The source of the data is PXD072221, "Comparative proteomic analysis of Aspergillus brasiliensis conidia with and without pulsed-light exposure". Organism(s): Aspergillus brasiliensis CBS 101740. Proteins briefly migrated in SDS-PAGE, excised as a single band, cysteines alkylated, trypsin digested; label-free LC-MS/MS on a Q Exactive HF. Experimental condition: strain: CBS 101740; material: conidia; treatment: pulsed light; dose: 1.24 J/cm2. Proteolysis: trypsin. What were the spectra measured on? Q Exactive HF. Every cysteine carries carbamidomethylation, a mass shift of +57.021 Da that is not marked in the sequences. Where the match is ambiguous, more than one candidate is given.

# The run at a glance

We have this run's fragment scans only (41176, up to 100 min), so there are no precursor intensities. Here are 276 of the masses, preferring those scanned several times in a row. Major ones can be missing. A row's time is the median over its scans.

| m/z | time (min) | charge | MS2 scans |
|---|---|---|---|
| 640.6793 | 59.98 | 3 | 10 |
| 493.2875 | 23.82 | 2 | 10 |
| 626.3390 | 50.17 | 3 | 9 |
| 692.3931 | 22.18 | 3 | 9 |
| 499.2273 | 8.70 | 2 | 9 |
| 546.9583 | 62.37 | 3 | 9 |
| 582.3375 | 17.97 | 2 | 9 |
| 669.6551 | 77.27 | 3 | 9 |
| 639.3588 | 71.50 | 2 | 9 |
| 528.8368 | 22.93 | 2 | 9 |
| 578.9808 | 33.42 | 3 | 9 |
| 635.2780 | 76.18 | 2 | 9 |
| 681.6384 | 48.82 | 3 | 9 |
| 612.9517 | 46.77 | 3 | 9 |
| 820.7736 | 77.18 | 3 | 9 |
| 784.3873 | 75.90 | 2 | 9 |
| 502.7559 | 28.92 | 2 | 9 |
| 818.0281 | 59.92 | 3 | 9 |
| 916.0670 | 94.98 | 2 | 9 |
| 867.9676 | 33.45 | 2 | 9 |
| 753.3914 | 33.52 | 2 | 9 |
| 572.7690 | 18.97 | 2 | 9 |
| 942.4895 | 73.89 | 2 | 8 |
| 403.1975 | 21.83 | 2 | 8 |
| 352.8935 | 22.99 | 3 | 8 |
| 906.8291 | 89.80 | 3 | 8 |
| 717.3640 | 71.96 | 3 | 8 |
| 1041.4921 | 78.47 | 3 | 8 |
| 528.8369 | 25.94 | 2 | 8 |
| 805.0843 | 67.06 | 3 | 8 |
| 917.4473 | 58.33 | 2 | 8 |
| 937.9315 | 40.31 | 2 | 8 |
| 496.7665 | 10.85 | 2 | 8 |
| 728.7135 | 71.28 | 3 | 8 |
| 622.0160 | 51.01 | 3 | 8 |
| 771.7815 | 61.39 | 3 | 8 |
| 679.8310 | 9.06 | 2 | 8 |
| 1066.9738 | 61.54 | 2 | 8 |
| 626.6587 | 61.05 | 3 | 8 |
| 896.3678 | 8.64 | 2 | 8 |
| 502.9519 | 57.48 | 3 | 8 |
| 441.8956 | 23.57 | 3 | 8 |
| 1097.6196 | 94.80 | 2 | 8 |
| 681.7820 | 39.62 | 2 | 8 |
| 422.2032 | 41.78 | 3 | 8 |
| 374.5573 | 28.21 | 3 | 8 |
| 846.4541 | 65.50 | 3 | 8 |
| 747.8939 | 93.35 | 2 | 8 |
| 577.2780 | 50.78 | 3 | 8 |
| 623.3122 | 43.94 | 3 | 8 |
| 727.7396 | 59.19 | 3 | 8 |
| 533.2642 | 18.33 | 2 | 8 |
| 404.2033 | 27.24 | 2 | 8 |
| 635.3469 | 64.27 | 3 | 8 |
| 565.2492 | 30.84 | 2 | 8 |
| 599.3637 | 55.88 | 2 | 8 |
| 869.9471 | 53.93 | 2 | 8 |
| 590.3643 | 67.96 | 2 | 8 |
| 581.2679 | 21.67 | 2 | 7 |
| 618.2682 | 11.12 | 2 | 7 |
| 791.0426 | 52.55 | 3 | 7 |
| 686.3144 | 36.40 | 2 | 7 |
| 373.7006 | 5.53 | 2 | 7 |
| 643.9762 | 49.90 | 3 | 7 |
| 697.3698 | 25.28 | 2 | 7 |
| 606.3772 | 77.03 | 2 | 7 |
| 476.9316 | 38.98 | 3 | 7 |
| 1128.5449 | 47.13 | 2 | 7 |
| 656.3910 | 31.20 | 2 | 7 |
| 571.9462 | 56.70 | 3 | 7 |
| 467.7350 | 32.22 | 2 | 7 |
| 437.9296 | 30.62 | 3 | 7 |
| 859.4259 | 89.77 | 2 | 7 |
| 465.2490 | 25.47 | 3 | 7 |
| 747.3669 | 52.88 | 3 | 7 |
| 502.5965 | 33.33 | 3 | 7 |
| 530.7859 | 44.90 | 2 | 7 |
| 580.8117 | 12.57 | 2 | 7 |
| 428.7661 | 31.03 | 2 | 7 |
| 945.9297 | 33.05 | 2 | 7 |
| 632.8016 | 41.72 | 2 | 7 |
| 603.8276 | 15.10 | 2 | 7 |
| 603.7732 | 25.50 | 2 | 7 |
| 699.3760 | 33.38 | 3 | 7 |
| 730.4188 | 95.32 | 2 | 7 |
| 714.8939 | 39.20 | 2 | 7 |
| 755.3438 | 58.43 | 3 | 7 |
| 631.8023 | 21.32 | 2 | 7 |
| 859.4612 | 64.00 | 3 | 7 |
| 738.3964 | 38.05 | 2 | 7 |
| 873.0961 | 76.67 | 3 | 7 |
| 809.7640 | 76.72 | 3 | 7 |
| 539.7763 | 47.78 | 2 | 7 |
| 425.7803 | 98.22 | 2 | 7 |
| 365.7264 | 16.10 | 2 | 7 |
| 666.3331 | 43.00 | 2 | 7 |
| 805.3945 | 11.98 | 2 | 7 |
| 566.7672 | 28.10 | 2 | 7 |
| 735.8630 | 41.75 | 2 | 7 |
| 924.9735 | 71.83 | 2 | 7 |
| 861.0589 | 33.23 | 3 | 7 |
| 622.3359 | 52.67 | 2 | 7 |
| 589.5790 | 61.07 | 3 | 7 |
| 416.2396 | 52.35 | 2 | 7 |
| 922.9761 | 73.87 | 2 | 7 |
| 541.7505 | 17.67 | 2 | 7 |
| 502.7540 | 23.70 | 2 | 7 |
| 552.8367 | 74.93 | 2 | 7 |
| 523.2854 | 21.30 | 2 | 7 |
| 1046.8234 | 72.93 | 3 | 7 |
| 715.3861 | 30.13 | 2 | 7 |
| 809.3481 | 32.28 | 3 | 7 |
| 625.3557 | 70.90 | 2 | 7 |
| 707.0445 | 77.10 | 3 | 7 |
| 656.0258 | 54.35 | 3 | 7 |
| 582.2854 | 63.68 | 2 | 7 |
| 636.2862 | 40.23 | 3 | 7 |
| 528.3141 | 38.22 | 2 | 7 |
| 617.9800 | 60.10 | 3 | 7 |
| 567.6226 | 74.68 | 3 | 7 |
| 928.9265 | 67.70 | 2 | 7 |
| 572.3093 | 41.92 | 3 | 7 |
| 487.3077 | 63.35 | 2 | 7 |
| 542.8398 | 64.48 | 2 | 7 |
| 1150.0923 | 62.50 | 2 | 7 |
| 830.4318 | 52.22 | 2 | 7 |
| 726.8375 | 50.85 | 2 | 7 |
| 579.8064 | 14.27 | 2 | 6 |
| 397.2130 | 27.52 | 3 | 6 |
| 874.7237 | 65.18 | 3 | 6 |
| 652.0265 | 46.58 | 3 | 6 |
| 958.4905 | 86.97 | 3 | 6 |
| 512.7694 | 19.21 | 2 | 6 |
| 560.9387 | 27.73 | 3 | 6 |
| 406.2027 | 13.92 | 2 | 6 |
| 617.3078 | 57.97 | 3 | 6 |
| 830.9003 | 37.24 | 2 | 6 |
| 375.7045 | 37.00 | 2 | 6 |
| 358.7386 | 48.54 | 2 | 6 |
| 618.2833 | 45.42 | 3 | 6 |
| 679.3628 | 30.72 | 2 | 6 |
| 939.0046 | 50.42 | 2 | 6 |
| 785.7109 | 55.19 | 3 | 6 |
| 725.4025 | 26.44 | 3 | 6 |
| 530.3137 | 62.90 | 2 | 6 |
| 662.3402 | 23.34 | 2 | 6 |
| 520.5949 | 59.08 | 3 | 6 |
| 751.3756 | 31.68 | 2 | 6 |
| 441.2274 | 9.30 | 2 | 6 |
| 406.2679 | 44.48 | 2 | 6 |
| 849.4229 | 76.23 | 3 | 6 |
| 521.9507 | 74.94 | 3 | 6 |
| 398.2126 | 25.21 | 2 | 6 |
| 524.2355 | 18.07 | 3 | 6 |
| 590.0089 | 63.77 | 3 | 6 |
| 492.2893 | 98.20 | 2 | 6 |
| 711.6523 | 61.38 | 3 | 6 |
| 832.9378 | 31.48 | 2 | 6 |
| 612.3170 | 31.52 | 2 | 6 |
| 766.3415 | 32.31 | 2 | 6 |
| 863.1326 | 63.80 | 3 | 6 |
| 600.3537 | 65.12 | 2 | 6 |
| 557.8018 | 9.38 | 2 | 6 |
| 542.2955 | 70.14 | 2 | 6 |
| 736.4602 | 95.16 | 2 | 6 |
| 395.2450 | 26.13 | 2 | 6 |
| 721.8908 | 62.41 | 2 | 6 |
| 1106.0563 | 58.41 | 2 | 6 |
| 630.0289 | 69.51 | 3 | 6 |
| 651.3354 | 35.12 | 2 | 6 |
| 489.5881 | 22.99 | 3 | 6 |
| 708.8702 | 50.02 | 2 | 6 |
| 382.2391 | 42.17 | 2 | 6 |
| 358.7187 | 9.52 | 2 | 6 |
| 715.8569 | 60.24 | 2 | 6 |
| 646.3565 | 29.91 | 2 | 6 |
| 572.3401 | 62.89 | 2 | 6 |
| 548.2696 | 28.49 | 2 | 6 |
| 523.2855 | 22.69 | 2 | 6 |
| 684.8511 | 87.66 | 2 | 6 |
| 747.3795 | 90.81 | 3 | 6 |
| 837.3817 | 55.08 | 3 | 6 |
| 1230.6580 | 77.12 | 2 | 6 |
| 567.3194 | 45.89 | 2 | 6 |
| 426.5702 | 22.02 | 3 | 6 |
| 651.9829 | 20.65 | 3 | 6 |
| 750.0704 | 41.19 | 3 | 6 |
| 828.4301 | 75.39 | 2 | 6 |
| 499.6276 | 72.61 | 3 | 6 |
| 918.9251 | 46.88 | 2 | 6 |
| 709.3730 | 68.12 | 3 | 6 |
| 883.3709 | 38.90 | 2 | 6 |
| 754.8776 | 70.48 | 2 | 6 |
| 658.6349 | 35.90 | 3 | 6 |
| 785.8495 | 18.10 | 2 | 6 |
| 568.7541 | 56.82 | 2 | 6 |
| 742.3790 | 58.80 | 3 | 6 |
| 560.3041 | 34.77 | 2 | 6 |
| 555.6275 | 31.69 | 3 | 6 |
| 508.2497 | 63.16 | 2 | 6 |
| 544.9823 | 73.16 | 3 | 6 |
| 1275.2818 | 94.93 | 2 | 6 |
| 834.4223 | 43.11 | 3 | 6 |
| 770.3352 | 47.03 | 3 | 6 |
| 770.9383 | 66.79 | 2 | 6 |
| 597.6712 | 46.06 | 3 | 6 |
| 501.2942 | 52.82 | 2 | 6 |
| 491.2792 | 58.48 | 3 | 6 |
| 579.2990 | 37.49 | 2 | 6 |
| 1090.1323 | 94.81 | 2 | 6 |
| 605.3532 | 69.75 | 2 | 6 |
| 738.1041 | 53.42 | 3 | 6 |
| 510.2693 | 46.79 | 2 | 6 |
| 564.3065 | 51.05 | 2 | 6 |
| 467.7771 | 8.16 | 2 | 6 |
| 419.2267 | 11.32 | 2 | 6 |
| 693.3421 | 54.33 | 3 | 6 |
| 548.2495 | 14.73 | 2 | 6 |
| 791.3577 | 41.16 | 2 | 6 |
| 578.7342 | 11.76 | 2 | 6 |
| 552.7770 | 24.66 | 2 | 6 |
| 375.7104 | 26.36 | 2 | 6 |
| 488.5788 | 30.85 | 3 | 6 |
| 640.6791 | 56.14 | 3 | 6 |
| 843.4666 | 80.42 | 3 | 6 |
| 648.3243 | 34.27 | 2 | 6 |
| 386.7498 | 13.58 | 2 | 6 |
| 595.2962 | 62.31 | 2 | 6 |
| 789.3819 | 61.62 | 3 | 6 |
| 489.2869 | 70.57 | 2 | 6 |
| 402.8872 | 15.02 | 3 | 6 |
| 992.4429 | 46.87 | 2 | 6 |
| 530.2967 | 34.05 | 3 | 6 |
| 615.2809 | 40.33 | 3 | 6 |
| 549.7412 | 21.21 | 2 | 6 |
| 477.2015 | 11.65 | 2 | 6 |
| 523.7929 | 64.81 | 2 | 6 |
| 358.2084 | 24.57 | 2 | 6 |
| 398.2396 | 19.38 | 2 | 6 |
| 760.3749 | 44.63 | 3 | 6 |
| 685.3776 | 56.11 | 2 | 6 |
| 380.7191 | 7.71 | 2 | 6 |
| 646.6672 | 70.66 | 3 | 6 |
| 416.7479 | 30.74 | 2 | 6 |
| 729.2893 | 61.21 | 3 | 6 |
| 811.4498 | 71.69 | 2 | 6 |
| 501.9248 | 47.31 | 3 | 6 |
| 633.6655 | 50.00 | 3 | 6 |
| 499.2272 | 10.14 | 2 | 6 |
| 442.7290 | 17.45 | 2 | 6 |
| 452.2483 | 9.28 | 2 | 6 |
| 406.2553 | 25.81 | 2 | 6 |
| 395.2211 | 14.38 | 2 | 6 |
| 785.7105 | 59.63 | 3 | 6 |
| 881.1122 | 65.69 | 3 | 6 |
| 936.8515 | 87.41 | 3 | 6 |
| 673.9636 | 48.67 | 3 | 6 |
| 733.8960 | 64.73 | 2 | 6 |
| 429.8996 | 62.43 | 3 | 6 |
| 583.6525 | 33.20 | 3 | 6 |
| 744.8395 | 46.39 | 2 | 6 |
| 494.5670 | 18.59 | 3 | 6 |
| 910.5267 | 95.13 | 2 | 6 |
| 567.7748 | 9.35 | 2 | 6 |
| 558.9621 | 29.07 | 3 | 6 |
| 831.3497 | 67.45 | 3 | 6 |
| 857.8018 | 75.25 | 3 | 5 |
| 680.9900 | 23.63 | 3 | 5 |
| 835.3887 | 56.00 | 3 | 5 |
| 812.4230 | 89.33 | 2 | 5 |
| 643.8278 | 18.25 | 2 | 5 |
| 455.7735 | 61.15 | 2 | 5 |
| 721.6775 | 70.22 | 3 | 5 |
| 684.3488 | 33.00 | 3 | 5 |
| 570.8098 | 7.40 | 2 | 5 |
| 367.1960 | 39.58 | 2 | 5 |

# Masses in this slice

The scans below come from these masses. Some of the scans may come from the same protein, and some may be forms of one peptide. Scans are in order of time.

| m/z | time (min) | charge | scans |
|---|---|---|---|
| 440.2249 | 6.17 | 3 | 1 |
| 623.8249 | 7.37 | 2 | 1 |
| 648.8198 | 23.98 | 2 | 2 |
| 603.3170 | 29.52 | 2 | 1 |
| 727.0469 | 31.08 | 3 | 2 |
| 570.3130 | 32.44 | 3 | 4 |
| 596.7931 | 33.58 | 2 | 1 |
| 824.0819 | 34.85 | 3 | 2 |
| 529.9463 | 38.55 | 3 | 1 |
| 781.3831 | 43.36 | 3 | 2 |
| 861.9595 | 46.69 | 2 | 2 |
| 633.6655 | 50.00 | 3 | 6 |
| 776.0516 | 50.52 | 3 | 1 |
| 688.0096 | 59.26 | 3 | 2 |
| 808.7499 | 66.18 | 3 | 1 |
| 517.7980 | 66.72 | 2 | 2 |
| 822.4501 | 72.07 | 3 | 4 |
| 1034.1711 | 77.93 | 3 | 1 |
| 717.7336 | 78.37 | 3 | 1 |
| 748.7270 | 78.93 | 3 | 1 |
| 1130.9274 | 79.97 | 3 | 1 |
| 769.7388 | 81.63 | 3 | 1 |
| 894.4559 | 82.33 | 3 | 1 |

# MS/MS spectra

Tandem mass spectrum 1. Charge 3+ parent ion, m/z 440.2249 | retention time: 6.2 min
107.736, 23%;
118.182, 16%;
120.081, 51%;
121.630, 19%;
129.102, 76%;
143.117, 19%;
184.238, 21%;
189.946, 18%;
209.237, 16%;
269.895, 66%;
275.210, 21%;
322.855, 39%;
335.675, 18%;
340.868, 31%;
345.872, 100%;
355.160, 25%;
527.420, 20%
Candidate: unknown

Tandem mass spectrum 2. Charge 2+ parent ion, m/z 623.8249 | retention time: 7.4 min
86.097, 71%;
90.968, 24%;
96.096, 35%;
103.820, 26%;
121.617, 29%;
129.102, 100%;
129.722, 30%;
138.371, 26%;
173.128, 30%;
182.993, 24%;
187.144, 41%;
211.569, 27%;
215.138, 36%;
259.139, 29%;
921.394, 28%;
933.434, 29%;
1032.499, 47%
Candidate: ITVDDKHYQK (prob. 0.60)
Source protein: Alpha-S2-casein (CSN1S2, P02663, Bos taurus), a common contaminant, if the peptide is right
Ions assigned: y7 (933.434), y8 (1032.499), b2 (215.138), y1-H2O (129.102), a2 (187.144), Imm-L/I (86.097)

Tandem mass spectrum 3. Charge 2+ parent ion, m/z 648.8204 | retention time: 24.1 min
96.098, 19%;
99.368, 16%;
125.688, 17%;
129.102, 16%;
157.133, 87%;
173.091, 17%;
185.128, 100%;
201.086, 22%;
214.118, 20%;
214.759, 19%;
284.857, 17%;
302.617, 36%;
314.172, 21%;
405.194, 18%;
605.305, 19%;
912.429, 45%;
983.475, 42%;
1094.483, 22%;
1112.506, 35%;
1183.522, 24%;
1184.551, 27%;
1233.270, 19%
Candidate: IAEAGSYTVEEK (prob. 0.90)
Source protein: V-type proton ATPase catalytic subunit A (ASPBRDRAFT_116868, A0A1L9UVR8)
Ions assigned: y3 (405.194), y5 (605.305), y8 (912.429), y9 (983.475), y10 (1112.506), b2 (185.128), b3 (314.172), y1-H2O (129.102), y10-H2O (1094.483), a2 (157.133), internal AE-CO (173.091), internal AE (201.086)

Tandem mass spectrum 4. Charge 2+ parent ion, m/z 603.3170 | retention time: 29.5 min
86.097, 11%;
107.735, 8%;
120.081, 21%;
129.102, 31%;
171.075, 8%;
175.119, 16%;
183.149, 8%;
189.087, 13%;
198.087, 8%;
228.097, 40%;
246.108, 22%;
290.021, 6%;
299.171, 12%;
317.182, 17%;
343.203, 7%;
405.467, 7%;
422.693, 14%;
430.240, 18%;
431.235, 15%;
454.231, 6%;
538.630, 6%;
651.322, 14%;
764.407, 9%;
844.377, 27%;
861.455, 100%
Candidate: STGVPLNAQYR (prob. 0.99)
Source protein: NADH-ubiquinone oxidoreductase 21.3 kDa subunit (ASPBRDRAFT_56083, A0A1L9UIH0)
Ions assigned: y1 (175.119), y5 (651.322), y6 (764.407), y7 (861.455), y7++ (431.235), b2 (189.087), b3 (246.108), b2-H2O (171.075), b3-H2O (228.097), internal LNA (299.171), Imm-L/I (86.097)

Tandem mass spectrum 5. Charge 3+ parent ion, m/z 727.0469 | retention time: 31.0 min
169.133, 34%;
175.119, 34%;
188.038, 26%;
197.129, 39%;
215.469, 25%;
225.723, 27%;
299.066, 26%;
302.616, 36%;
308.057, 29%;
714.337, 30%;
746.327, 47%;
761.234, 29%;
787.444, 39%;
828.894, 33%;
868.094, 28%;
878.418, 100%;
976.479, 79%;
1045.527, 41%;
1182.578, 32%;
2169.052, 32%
Candidate: KVPVVNSSWHEENGQTVIR (prob. 0.90)
Source protein: Acetyltransferase component of pyruvate dehydrogenase complex (ASPBRDRAFT_42030, A0A1L9UKU3)
Ions assigned: y1 (175.119), y7 (787.444), y9 (1045.527), y10 (1182.578), y14++ (828.894), y15++ (878.418), y17++ (976.479), internal VP-CO (169.133), internal VP (197.129)

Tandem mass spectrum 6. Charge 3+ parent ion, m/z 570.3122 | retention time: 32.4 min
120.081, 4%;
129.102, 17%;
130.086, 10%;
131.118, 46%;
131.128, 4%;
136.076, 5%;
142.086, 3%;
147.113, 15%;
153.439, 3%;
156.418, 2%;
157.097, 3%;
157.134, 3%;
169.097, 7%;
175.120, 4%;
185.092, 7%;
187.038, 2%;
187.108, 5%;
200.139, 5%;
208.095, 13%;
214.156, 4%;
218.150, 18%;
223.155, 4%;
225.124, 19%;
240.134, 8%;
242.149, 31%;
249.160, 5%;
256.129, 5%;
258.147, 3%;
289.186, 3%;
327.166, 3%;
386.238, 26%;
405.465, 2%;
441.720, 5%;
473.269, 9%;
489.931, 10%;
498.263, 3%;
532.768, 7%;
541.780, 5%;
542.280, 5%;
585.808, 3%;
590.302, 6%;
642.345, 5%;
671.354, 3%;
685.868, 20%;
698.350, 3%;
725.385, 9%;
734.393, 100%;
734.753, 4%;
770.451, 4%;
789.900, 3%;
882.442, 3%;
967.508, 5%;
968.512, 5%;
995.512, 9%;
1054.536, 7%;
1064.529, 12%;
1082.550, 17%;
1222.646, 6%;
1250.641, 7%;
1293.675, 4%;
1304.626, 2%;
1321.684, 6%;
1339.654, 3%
Candidate: LQPSLDREPSISPAAK (prob. 0.99)
Source protein: Acetyltransferase component of pyruvate dehydrogenase complex (ASPBRDRAFT_42030, A0A1L9UKU3)
Ions assigned: y1 (147.113), y2 (218.150), y3 (289.186), y4 (386.238), y5 (473.269), y8 (770.451), y11++ (585.808), y12++ (642.345), y13++ (685.868), y14++ (734.393), y14+++ (489.931), b2 (242.149), y1-H2O (129.102), y1-NH3 (130.086), y2-H2O (200.139), y9-NH3 (882.442), y14-H2O++ (725.385), y15-NH3++ (789.900), b2-NH3 (225.124), a2 (214.156), internal PS-CO (157.097), internal PA (169.097), internal PS (185.092), internal PAA (240.134), internal SPA (256.129), internal SPAA (327.166), internal PSLDRE (698.350)

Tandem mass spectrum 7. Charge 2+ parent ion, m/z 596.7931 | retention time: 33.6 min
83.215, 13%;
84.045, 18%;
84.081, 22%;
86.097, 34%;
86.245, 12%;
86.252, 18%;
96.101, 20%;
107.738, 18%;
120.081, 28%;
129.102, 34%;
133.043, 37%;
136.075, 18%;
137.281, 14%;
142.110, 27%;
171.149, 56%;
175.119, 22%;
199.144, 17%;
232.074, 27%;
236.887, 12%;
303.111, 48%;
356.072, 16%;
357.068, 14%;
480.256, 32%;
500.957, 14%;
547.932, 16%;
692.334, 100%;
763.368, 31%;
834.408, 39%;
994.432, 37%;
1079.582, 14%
Candidate: VVCAAPDFSAR (prob. 0.99)
Source protein: FAD-binding domain-containing protein (ASPBRDRAFT_70072, A0A1L9U2S0)
Ions assigned: y1 (175.119), y4 (480.256), y6 (692.334), y7 (763.368), y8 (834.408), y9 (994.432), b2 (199.144), a2 (171.149), internal CA (232.074), internal CAA (303.111), Imm-F (120.081), Imm-C(cam) (133.043)

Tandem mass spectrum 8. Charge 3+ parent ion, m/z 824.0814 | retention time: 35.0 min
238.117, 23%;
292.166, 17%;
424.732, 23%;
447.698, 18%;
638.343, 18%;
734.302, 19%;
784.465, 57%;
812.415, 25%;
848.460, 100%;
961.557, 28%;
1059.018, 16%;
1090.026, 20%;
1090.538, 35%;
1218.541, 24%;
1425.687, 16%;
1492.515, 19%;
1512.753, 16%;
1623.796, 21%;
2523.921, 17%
Candidate: YKPSASAAAGPTYEDIPLTSM[Oxidation]RK (prob. 0.60)
Source protein: Acetyltransferase component of pyruvate dehydrogenase complex (ASPBRDRAFT_42030, A0A1L9UKU3), if the peptide is right
Ions assigned: y7 (848.460), y7++ (424.732), y8 (961.557), y14 (1623.796), y14++ (812.415), y21++ (1090.026), b2 (292.166), y7-CH4SO (784.465), y21++ iso1 (1090.538)

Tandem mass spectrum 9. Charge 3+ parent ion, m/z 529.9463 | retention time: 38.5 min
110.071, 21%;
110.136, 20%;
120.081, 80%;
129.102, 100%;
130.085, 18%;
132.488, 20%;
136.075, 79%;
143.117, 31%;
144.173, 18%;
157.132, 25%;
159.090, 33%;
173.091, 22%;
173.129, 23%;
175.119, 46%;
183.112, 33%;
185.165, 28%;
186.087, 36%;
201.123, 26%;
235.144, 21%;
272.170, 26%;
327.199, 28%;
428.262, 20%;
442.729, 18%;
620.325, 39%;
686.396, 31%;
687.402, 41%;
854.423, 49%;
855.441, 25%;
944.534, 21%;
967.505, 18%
Candidate: KAAYWISFGPHGPR isolated at M+1 (prob. 0.90)
Source protein: Cytochrome c oxidase polypeptide V (ASPBRDRAFT_36349, A0A1L9V022)
Ions assigned: y1 (175.119), y2 (272.170), y8 (854.423), b5 (620.325), b8 (967.505), b2-NH3 (183.112), internal IS-CO (173.129), internal IS (201.123), Imm-H (110.071), Imm-F (120.081), Imm-Y (136.075), Imm-W (159.090)

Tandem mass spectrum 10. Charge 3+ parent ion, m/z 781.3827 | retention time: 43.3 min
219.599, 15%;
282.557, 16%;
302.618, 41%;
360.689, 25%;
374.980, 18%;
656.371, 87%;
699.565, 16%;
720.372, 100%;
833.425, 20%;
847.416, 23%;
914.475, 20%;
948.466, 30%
Candidate: YKPSASAAAGPTYEDIPLTSM[Oxidation]R (prob. 0.60)
Source protein: Acetyltransferase component of pyruvate dehydrogenase complex (ASPBRDRAFT_42030, A0A1L9UKU3), if the peptide is right
Ions assigned: y6 (720.372), y6++ (360.689), y8 (948.466), b9 (847.416), y6-CH4SO (656.371)

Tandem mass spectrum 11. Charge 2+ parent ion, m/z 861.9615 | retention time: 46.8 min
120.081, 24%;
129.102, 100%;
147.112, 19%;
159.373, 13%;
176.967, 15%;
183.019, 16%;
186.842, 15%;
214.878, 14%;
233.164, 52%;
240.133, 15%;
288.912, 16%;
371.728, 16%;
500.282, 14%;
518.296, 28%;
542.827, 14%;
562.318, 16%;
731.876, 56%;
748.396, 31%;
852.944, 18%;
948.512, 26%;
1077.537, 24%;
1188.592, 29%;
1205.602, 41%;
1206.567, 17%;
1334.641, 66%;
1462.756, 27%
Candidate: FLKEQESLWTNTVK (prob. 0.90)
Source protein: D-lactate dehydratase (ASPBRDRAFT_55425, A0A1L9UKH0)
Ions assigned: y1 (147.112), y5 (562.318), y6 (748.396), y8 (948.512), y10 (1205.602), y11 (1334.641), y12 (1462.756), y12++ (731.876), b4 (518.296), y1-H2O (129.102), y10-NH3 (1188.592), b4-H2O (500.282), a2 (233.164), prec-H2O++ (852.944), Imm-F (120.081)

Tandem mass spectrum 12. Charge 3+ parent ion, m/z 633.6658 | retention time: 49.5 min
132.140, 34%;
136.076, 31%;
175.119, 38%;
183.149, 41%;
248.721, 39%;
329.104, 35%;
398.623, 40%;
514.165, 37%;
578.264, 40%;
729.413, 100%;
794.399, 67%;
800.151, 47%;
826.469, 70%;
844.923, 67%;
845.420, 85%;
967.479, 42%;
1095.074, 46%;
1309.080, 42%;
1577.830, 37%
Candidate: unidentified

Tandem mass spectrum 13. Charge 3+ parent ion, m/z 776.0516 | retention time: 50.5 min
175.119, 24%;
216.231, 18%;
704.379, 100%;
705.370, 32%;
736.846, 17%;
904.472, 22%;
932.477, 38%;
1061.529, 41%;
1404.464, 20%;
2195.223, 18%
Candidate: YKPSASAAAGPTYEDIPLTSMR (prob. 0.60)
Source protein: Acetyltransferase component of pyruvate dehydrogenase complex (ASPBRDRAFT_42030, A0A1L9UKU3), if the peptide is right
Ions assigned: y1 (175.119), y6 (704.379), y8 (932.477), y9 (1061.529), b7 (705.370)

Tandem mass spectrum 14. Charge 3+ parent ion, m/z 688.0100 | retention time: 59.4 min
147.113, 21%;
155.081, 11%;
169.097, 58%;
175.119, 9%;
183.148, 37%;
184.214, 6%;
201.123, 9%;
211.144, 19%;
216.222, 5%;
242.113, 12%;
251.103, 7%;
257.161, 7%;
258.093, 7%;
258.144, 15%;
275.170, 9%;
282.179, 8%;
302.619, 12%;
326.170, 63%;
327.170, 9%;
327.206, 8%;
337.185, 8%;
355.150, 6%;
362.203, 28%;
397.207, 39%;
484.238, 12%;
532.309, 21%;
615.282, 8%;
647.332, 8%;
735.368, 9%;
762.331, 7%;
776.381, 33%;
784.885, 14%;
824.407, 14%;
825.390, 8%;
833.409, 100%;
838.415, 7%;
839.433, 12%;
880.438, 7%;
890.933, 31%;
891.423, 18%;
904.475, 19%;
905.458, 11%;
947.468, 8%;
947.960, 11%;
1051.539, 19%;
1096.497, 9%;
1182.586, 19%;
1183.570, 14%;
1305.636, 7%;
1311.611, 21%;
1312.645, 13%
Candidate: APLDPGSIEMFKEDAVSQK (prob. 0.99)
Source protein: D-lactate dehydratase (ASPBRDRAFT_55425, A0A1L9UKH0)
Ions assigned: y1 (147.113), y2 (275.170), y3 (362.203), y5 (532.309), y6 (647.332), y7 (776.381), y8 (904.475), y9 (1051.539), y10 (1182.586), y11 (1311.611), y14++ (784.885), y15++ (833.409), y16++ (890.933), y17++ (947.468), b2 (169.097), b3 (282.179), b4 (397.207), b9 (880.438), y2-H2O (257.161), y2-NH3 (258.144), y15-H2O++ (824.407), internal PG (155.081), internal PL-CO (183.148), internal SI (201.123), internal PL (211.144), internal PGS (242.113), internal PLD (326.170), internal PGSIE (484.238), internal PGSIEM (615.282)

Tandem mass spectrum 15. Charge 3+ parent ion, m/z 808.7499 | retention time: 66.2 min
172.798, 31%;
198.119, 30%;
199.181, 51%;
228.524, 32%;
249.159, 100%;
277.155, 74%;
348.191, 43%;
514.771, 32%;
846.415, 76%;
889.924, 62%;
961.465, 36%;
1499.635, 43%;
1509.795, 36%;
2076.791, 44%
Candidate: YLAIAISPGFEDGKDDVVEGTVK isolated at M+1 (prob. 0.60)
Source protein: Uncharacterized protein (ASPBRDRAFT_166337, A0A1L9V0N8), if the peptide is right
Ions assigned: y16++ (846.415), y17++ (889.924), b2 (277.155), b3 (348.191), a2 (249.159)

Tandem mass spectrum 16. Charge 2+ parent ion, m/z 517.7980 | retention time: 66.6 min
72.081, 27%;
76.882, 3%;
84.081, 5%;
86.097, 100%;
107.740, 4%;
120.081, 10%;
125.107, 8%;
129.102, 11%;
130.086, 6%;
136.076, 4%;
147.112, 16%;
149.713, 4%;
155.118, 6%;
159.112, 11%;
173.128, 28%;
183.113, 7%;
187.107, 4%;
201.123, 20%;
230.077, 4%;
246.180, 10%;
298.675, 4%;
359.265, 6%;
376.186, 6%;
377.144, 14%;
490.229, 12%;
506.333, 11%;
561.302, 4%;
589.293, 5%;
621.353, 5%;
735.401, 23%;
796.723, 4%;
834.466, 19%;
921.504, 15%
Candidate: LSVNDFLVK (prob. 0.99)
Source protein: Acetyltransferase component of pyruvate dehydrogenase complex (ASPBRDRAFT_42030, A0A1L9UKU3)
Ions assigned: y1 (147.112), y2 (246.180), y3 (359.265), y4 (506.333), y5 (621.353), y6 (735.401), y7 (834.466), y8 (921.504), b2 (201.123), y1-H2O (129.102), y1-NH3 (130.086), b2-H2O (183.113), a2 (173.128), internal SV-CO (159.112), internal SV (187.107), internal ND (230.077), internal DFL (376.186), internal NDF (377.144), internal NDFL (490.229), Imm-V (72.081), Imm-K-NH3 (84.081), Imm-L/I (86.097), Imm-F (120.081)

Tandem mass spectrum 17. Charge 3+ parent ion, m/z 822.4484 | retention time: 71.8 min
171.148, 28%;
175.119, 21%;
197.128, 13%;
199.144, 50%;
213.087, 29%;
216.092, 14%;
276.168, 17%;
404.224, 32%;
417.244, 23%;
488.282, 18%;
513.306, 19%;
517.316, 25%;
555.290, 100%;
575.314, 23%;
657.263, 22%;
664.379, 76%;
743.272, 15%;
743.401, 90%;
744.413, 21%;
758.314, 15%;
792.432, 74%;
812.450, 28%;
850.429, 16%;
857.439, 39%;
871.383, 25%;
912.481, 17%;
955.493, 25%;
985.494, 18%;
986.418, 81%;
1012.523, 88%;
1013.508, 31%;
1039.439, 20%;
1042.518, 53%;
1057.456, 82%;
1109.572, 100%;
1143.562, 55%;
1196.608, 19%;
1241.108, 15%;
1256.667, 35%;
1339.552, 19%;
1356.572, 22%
Candidate: VVVSQVAELGGAVITGQNPASAGGVGK (prob. 0.90)
Source protein: D-lactate dehydratase (ASPBRDRAFT_55425, A0A1L9UKH0)
Ions assigned: y5 (417.244), y6 (488.282), y7 (575.314), y9 (743.401), y10 (857.439), y11 (985.494), y12 (1042.518), y13 (1143.562), y14 (1256.667), b2 (199.144), b5 (513.306), b8 (812.450), a2 (171.148)

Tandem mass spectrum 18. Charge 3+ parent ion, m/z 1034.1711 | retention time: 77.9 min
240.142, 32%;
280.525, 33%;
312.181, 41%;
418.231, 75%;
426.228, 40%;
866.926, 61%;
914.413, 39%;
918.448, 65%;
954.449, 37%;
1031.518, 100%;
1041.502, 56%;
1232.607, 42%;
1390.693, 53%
Candidate: VAVPVETEEGTAVEWDDQIIVTGSFDHR isolated at M+1 (prob. 0.60)
Source protein: Acetyltransferase component of pyruvate dehydrogenase complex (ASPBRDRAFT_42030, A0A1L9UKU3), if the peptide is right
Ions assigned: y2 (312.181), y8 (918.448), y9 (1031.518)

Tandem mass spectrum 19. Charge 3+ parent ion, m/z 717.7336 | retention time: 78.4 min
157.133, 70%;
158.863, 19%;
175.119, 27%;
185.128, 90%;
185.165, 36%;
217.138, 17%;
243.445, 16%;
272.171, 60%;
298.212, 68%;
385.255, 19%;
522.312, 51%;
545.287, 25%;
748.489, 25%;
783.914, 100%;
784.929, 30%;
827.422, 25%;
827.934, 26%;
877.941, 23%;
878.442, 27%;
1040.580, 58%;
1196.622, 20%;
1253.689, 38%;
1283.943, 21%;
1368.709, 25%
Candidate: AILVTSPTDGGVYELIHLPR (prob. 0.99)
Source protein: Coatomer subunit alpha (ASPBRDRAFT_196184, A0A1L9UK38)
Ions assigned: y1 (175.119), y2 (272.171), y3 (385.255), y4 (522.312), y6 (748.489), y8 (1040.580), y11 (1253.689), y12 (1368.709), y14++ (783.914), y15++ (827.422), y16++ (877.941), b2 (185.128), b3 (298.212), a2 (157.133), y16++ iso1 (878.442)

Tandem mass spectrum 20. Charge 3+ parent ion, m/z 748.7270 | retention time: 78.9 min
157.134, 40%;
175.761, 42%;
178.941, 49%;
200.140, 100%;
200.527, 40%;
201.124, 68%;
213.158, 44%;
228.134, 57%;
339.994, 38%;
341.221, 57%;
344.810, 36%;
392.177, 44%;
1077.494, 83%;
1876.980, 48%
Candidate: NILNSVLVNTVSSEAEVEQAK (prob. 0.60)
Source protein: Coatomer subunit alpha (ASPBRDRAFT_196184, A0A1L9UK38), if the peptide is right
Ions assigned: y10 (1077.494), b2 (228.134), b3 (341.221), y2-NH3 (201.124), a2 (200.140), internal VL (213.158)

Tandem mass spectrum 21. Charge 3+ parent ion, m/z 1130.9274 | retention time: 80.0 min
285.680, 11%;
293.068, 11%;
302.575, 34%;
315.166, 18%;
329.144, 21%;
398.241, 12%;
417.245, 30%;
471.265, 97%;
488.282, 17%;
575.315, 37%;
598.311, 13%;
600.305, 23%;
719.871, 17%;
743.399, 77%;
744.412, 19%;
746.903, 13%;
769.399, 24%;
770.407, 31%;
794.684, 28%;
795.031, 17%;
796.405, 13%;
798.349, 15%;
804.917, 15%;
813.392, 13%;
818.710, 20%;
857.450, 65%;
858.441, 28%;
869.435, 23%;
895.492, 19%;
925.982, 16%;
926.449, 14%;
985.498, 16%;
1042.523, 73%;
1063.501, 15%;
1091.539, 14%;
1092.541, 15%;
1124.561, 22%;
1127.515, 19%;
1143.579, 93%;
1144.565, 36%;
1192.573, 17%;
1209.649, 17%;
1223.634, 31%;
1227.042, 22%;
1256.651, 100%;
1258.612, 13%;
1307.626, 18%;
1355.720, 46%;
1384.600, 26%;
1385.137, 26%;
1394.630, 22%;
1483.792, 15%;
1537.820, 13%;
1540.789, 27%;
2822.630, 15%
Relative to scan 17, this peptide measures about 925.44 Da heavier. The peaks in common include scan 17's y6, y7, y9, y10, y11, y12, y13 and y14. Shifted by that mass: that scan's b2 to 1124.561 (b10 here).
Candidate: AEQPWGEKVVVSQVAELGGAVITGQNPASAGGVGK (prob. 0.99)
Source protein: D-lactate dehydratase (ASPBRDRAFT_55425, A0A1L9UKH0)
Ions assigned: y5 (417.245), y6 (488.282), y7 (575.315), y9 (743.399), y10 (857.450), y11 (985.498), y12 (1042.523), y13 (1143.579), y14 (1256.651), y15 (1355.720), y17 (1483.792), y18 (1540.789), b3 (329.144), b7 (798.349), b8 (926.449), b10 (1124.561), b11 (1223.634), b13++ (719.871), b14 (1537.820), b14++ (769.399), b15++ (804.917), b16++ (869.435), b17++ (925.982), y6-NH3 (471.265), y8-NH3++ (315.166), b15-NH3++ (796.405)

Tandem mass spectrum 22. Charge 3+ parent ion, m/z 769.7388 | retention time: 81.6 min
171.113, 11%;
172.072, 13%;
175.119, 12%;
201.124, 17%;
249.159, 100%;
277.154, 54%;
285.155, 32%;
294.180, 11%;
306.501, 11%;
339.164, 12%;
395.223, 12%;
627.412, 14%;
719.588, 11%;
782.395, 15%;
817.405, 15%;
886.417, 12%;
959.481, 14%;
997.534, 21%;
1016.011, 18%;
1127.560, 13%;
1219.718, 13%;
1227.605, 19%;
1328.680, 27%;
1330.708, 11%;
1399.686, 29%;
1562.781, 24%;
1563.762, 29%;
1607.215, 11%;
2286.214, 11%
Candidate: LYIGNLAYATTEGELKEFFK (prob. 0.90)
Source protein: RRM domain-containing protein (ASPBRDRAFT_46818, A0A1L9UAN2)
Ions assigned: y2 (294.180), y8 (997.534), y10 (1227.605), y11 (1328.680), y12 (1399.686), y13 (1562.781), y14++ (817.405), y17++ (959.481), y18++ (1016.011), b2 (277.154), a2 (249.159), internal IG (171.113), internal GN (172.072), internal IGN (285.155)

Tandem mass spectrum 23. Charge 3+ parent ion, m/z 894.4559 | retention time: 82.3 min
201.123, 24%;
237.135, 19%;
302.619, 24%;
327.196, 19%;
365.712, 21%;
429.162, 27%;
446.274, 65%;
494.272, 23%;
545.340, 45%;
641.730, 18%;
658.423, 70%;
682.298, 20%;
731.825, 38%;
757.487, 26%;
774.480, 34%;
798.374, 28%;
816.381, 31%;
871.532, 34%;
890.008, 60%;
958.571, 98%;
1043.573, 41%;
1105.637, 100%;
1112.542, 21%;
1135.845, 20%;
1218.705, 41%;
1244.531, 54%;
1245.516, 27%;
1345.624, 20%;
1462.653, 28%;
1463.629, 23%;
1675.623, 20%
Candidate: ETNSERVPSEDFALFSNVLVGTIR isolated at M+1 (prob. 0.90)
Source protein: PCI domain-containing protein (ASPBRDRAFT_43474, A0A1L9UKM1)
Ions assigned: y4 (446.274), y5 (545.340), y6 (658.423), y7 (757.487), y8 (871.532), y9 (958.571), y10 (1105.637), y11 (1218.705), b7 (816.381), b11 (1244.531), b13 (1462.653), b13++ (731.825), b7-H2O (798.374), internal PSED (429.162)

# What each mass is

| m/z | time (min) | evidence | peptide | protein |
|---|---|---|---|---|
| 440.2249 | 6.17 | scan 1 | unknown | - |
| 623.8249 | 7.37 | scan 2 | ITVDDKHYQK (uncertain) | CSN1S2 of Bos taurus, a contaminant, if the peptide is right |
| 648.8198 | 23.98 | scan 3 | IAEAGSYTVEEK | V-type proton ATPase catalytic subunit A (A0A1L9UVR8) |
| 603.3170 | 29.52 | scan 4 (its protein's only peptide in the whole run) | STGVPLNAQYR | NADH-ubiquinone oxidoreductase 21.3 kDa subunit (A0A1L9UIH0) (rests on one peptide) |
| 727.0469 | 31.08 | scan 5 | KVPVVNSSWHEENGQTVIR | Acetyltransferase component of pyruvate dehydrogenase complex (A0A1L9UKU3) |
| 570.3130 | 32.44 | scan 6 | LQPSLDREPSISPAAK | Acetyltransferase component of pyruvate dehydrogenase complex (A0A1L9UKU3) |
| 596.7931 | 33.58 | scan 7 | VVCAAPDFSAR | FAD-binding domain-containing protein (A0A1L9U2S0) |
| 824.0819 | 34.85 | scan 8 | YKPSASAAAGPTYEDIPLTSM[Oxidation]RK (uncertain) | Acetyltransferase component of pyruvate dehydrogenase complex (A0A1L9UKU3), if the peptide is right |
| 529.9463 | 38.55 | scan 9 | KAAYWISFGPHGPR isolated at M+1 | Cytochrome c oxidase polypeptide V (A0A1L9V022) |
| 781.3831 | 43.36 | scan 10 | YKPSASAAAGPTYEDIPLTSM[Oxidation]R (uncertain) | Acetyltransferase component of pyruvate dehydrogenase complex (A0A1L9UKU3), if the peptide is right |
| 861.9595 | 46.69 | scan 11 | FLKEQESLWTNTVK | D-lactate dehydratase (A0A1L9UKH0) |
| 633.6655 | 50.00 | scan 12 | unknown | - |
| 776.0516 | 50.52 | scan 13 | YKPSASAAAGPTYEDIPLTSMR (uncertain) | Acetyltransferase component of pyruvate dehydrogenase complex (A0A1L9UKU3), if the peptide is right |
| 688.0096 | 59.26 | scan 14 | APLDPGSIEMFKEDAVSQK | D-lactate dehydratase (A0A1L9UKH0) |
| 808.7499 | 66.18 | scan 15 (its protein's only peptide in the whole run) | YLAIAISPGFEDGKDDVVEGTVK isolated at M+1 (uncertain) | Uncharacterized protein (A0A1L9V0N8), if the peptide is right (rests on one peptide) |
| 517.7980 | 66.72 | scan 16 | LSVNDFLVK | Acetyltransferase component of pyruvate dehydrogenase complex (A0A1L9UKU3) |
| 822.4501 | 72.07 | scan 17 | VVVSQVAELGGAVITGQNPASAGGVGK | D-lactate dehydratase (A0A1L9UKH0) |
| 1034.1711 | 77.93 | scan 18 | VAVPVETEEGTAVEWDDQIIVTGSFDHR isolated at M+1 (uncertain) | Acetyltransferase component of pyruvate dehydrogenase complex (A0A1L9UKU3), if the peptide is right |
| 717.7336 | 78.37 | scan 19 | AILVTSPTDGGVYELIHLPR | Coatomer subunit alpha (A0A1L9UK38) |
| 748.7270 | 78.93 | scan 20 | NILNSVLVNTVSSEAEVEQAK (uncertain) | Coatomer subunit alpha (A0A1L9UK38), if the peptide is right |
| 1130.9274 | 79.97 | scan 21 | AEQPWGEKVVVSQVAELGGAVITGQNPASAGGVGK | D-lactate dehydratase (A0A1L9UKH0) |
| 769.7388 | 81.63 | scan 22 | LYIGNLAYATTEGELKEFFK | RRM domain-containing protein (A0A1L9UAN2) |
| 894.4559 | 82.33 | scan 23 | ETNSERVPSEDFALFSNVLVGTIR isolated at M+1 | PCI domain-containing protein (A0A1L9UKM1) |

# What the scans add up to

- Scans 5, 6 and 16: 3 peptides of Acetyltransferase component of pyruvate dehydrogenase complex (ASPBRDRAFT_42030, A0A1L9UKU3). These scans cover residues 192-207, 303-311 and 319-337 of its 483 residues. Scans 8, 10, 13 and 18 may belong here too.
- Scans 11, 14, 17 and 21: 4 peptides of D-lactate dehydratase (ASPBRDRAFT_55425, A0A1L9UKH0). These scans cover residues 52-84 and 192-226 of its 234 residues.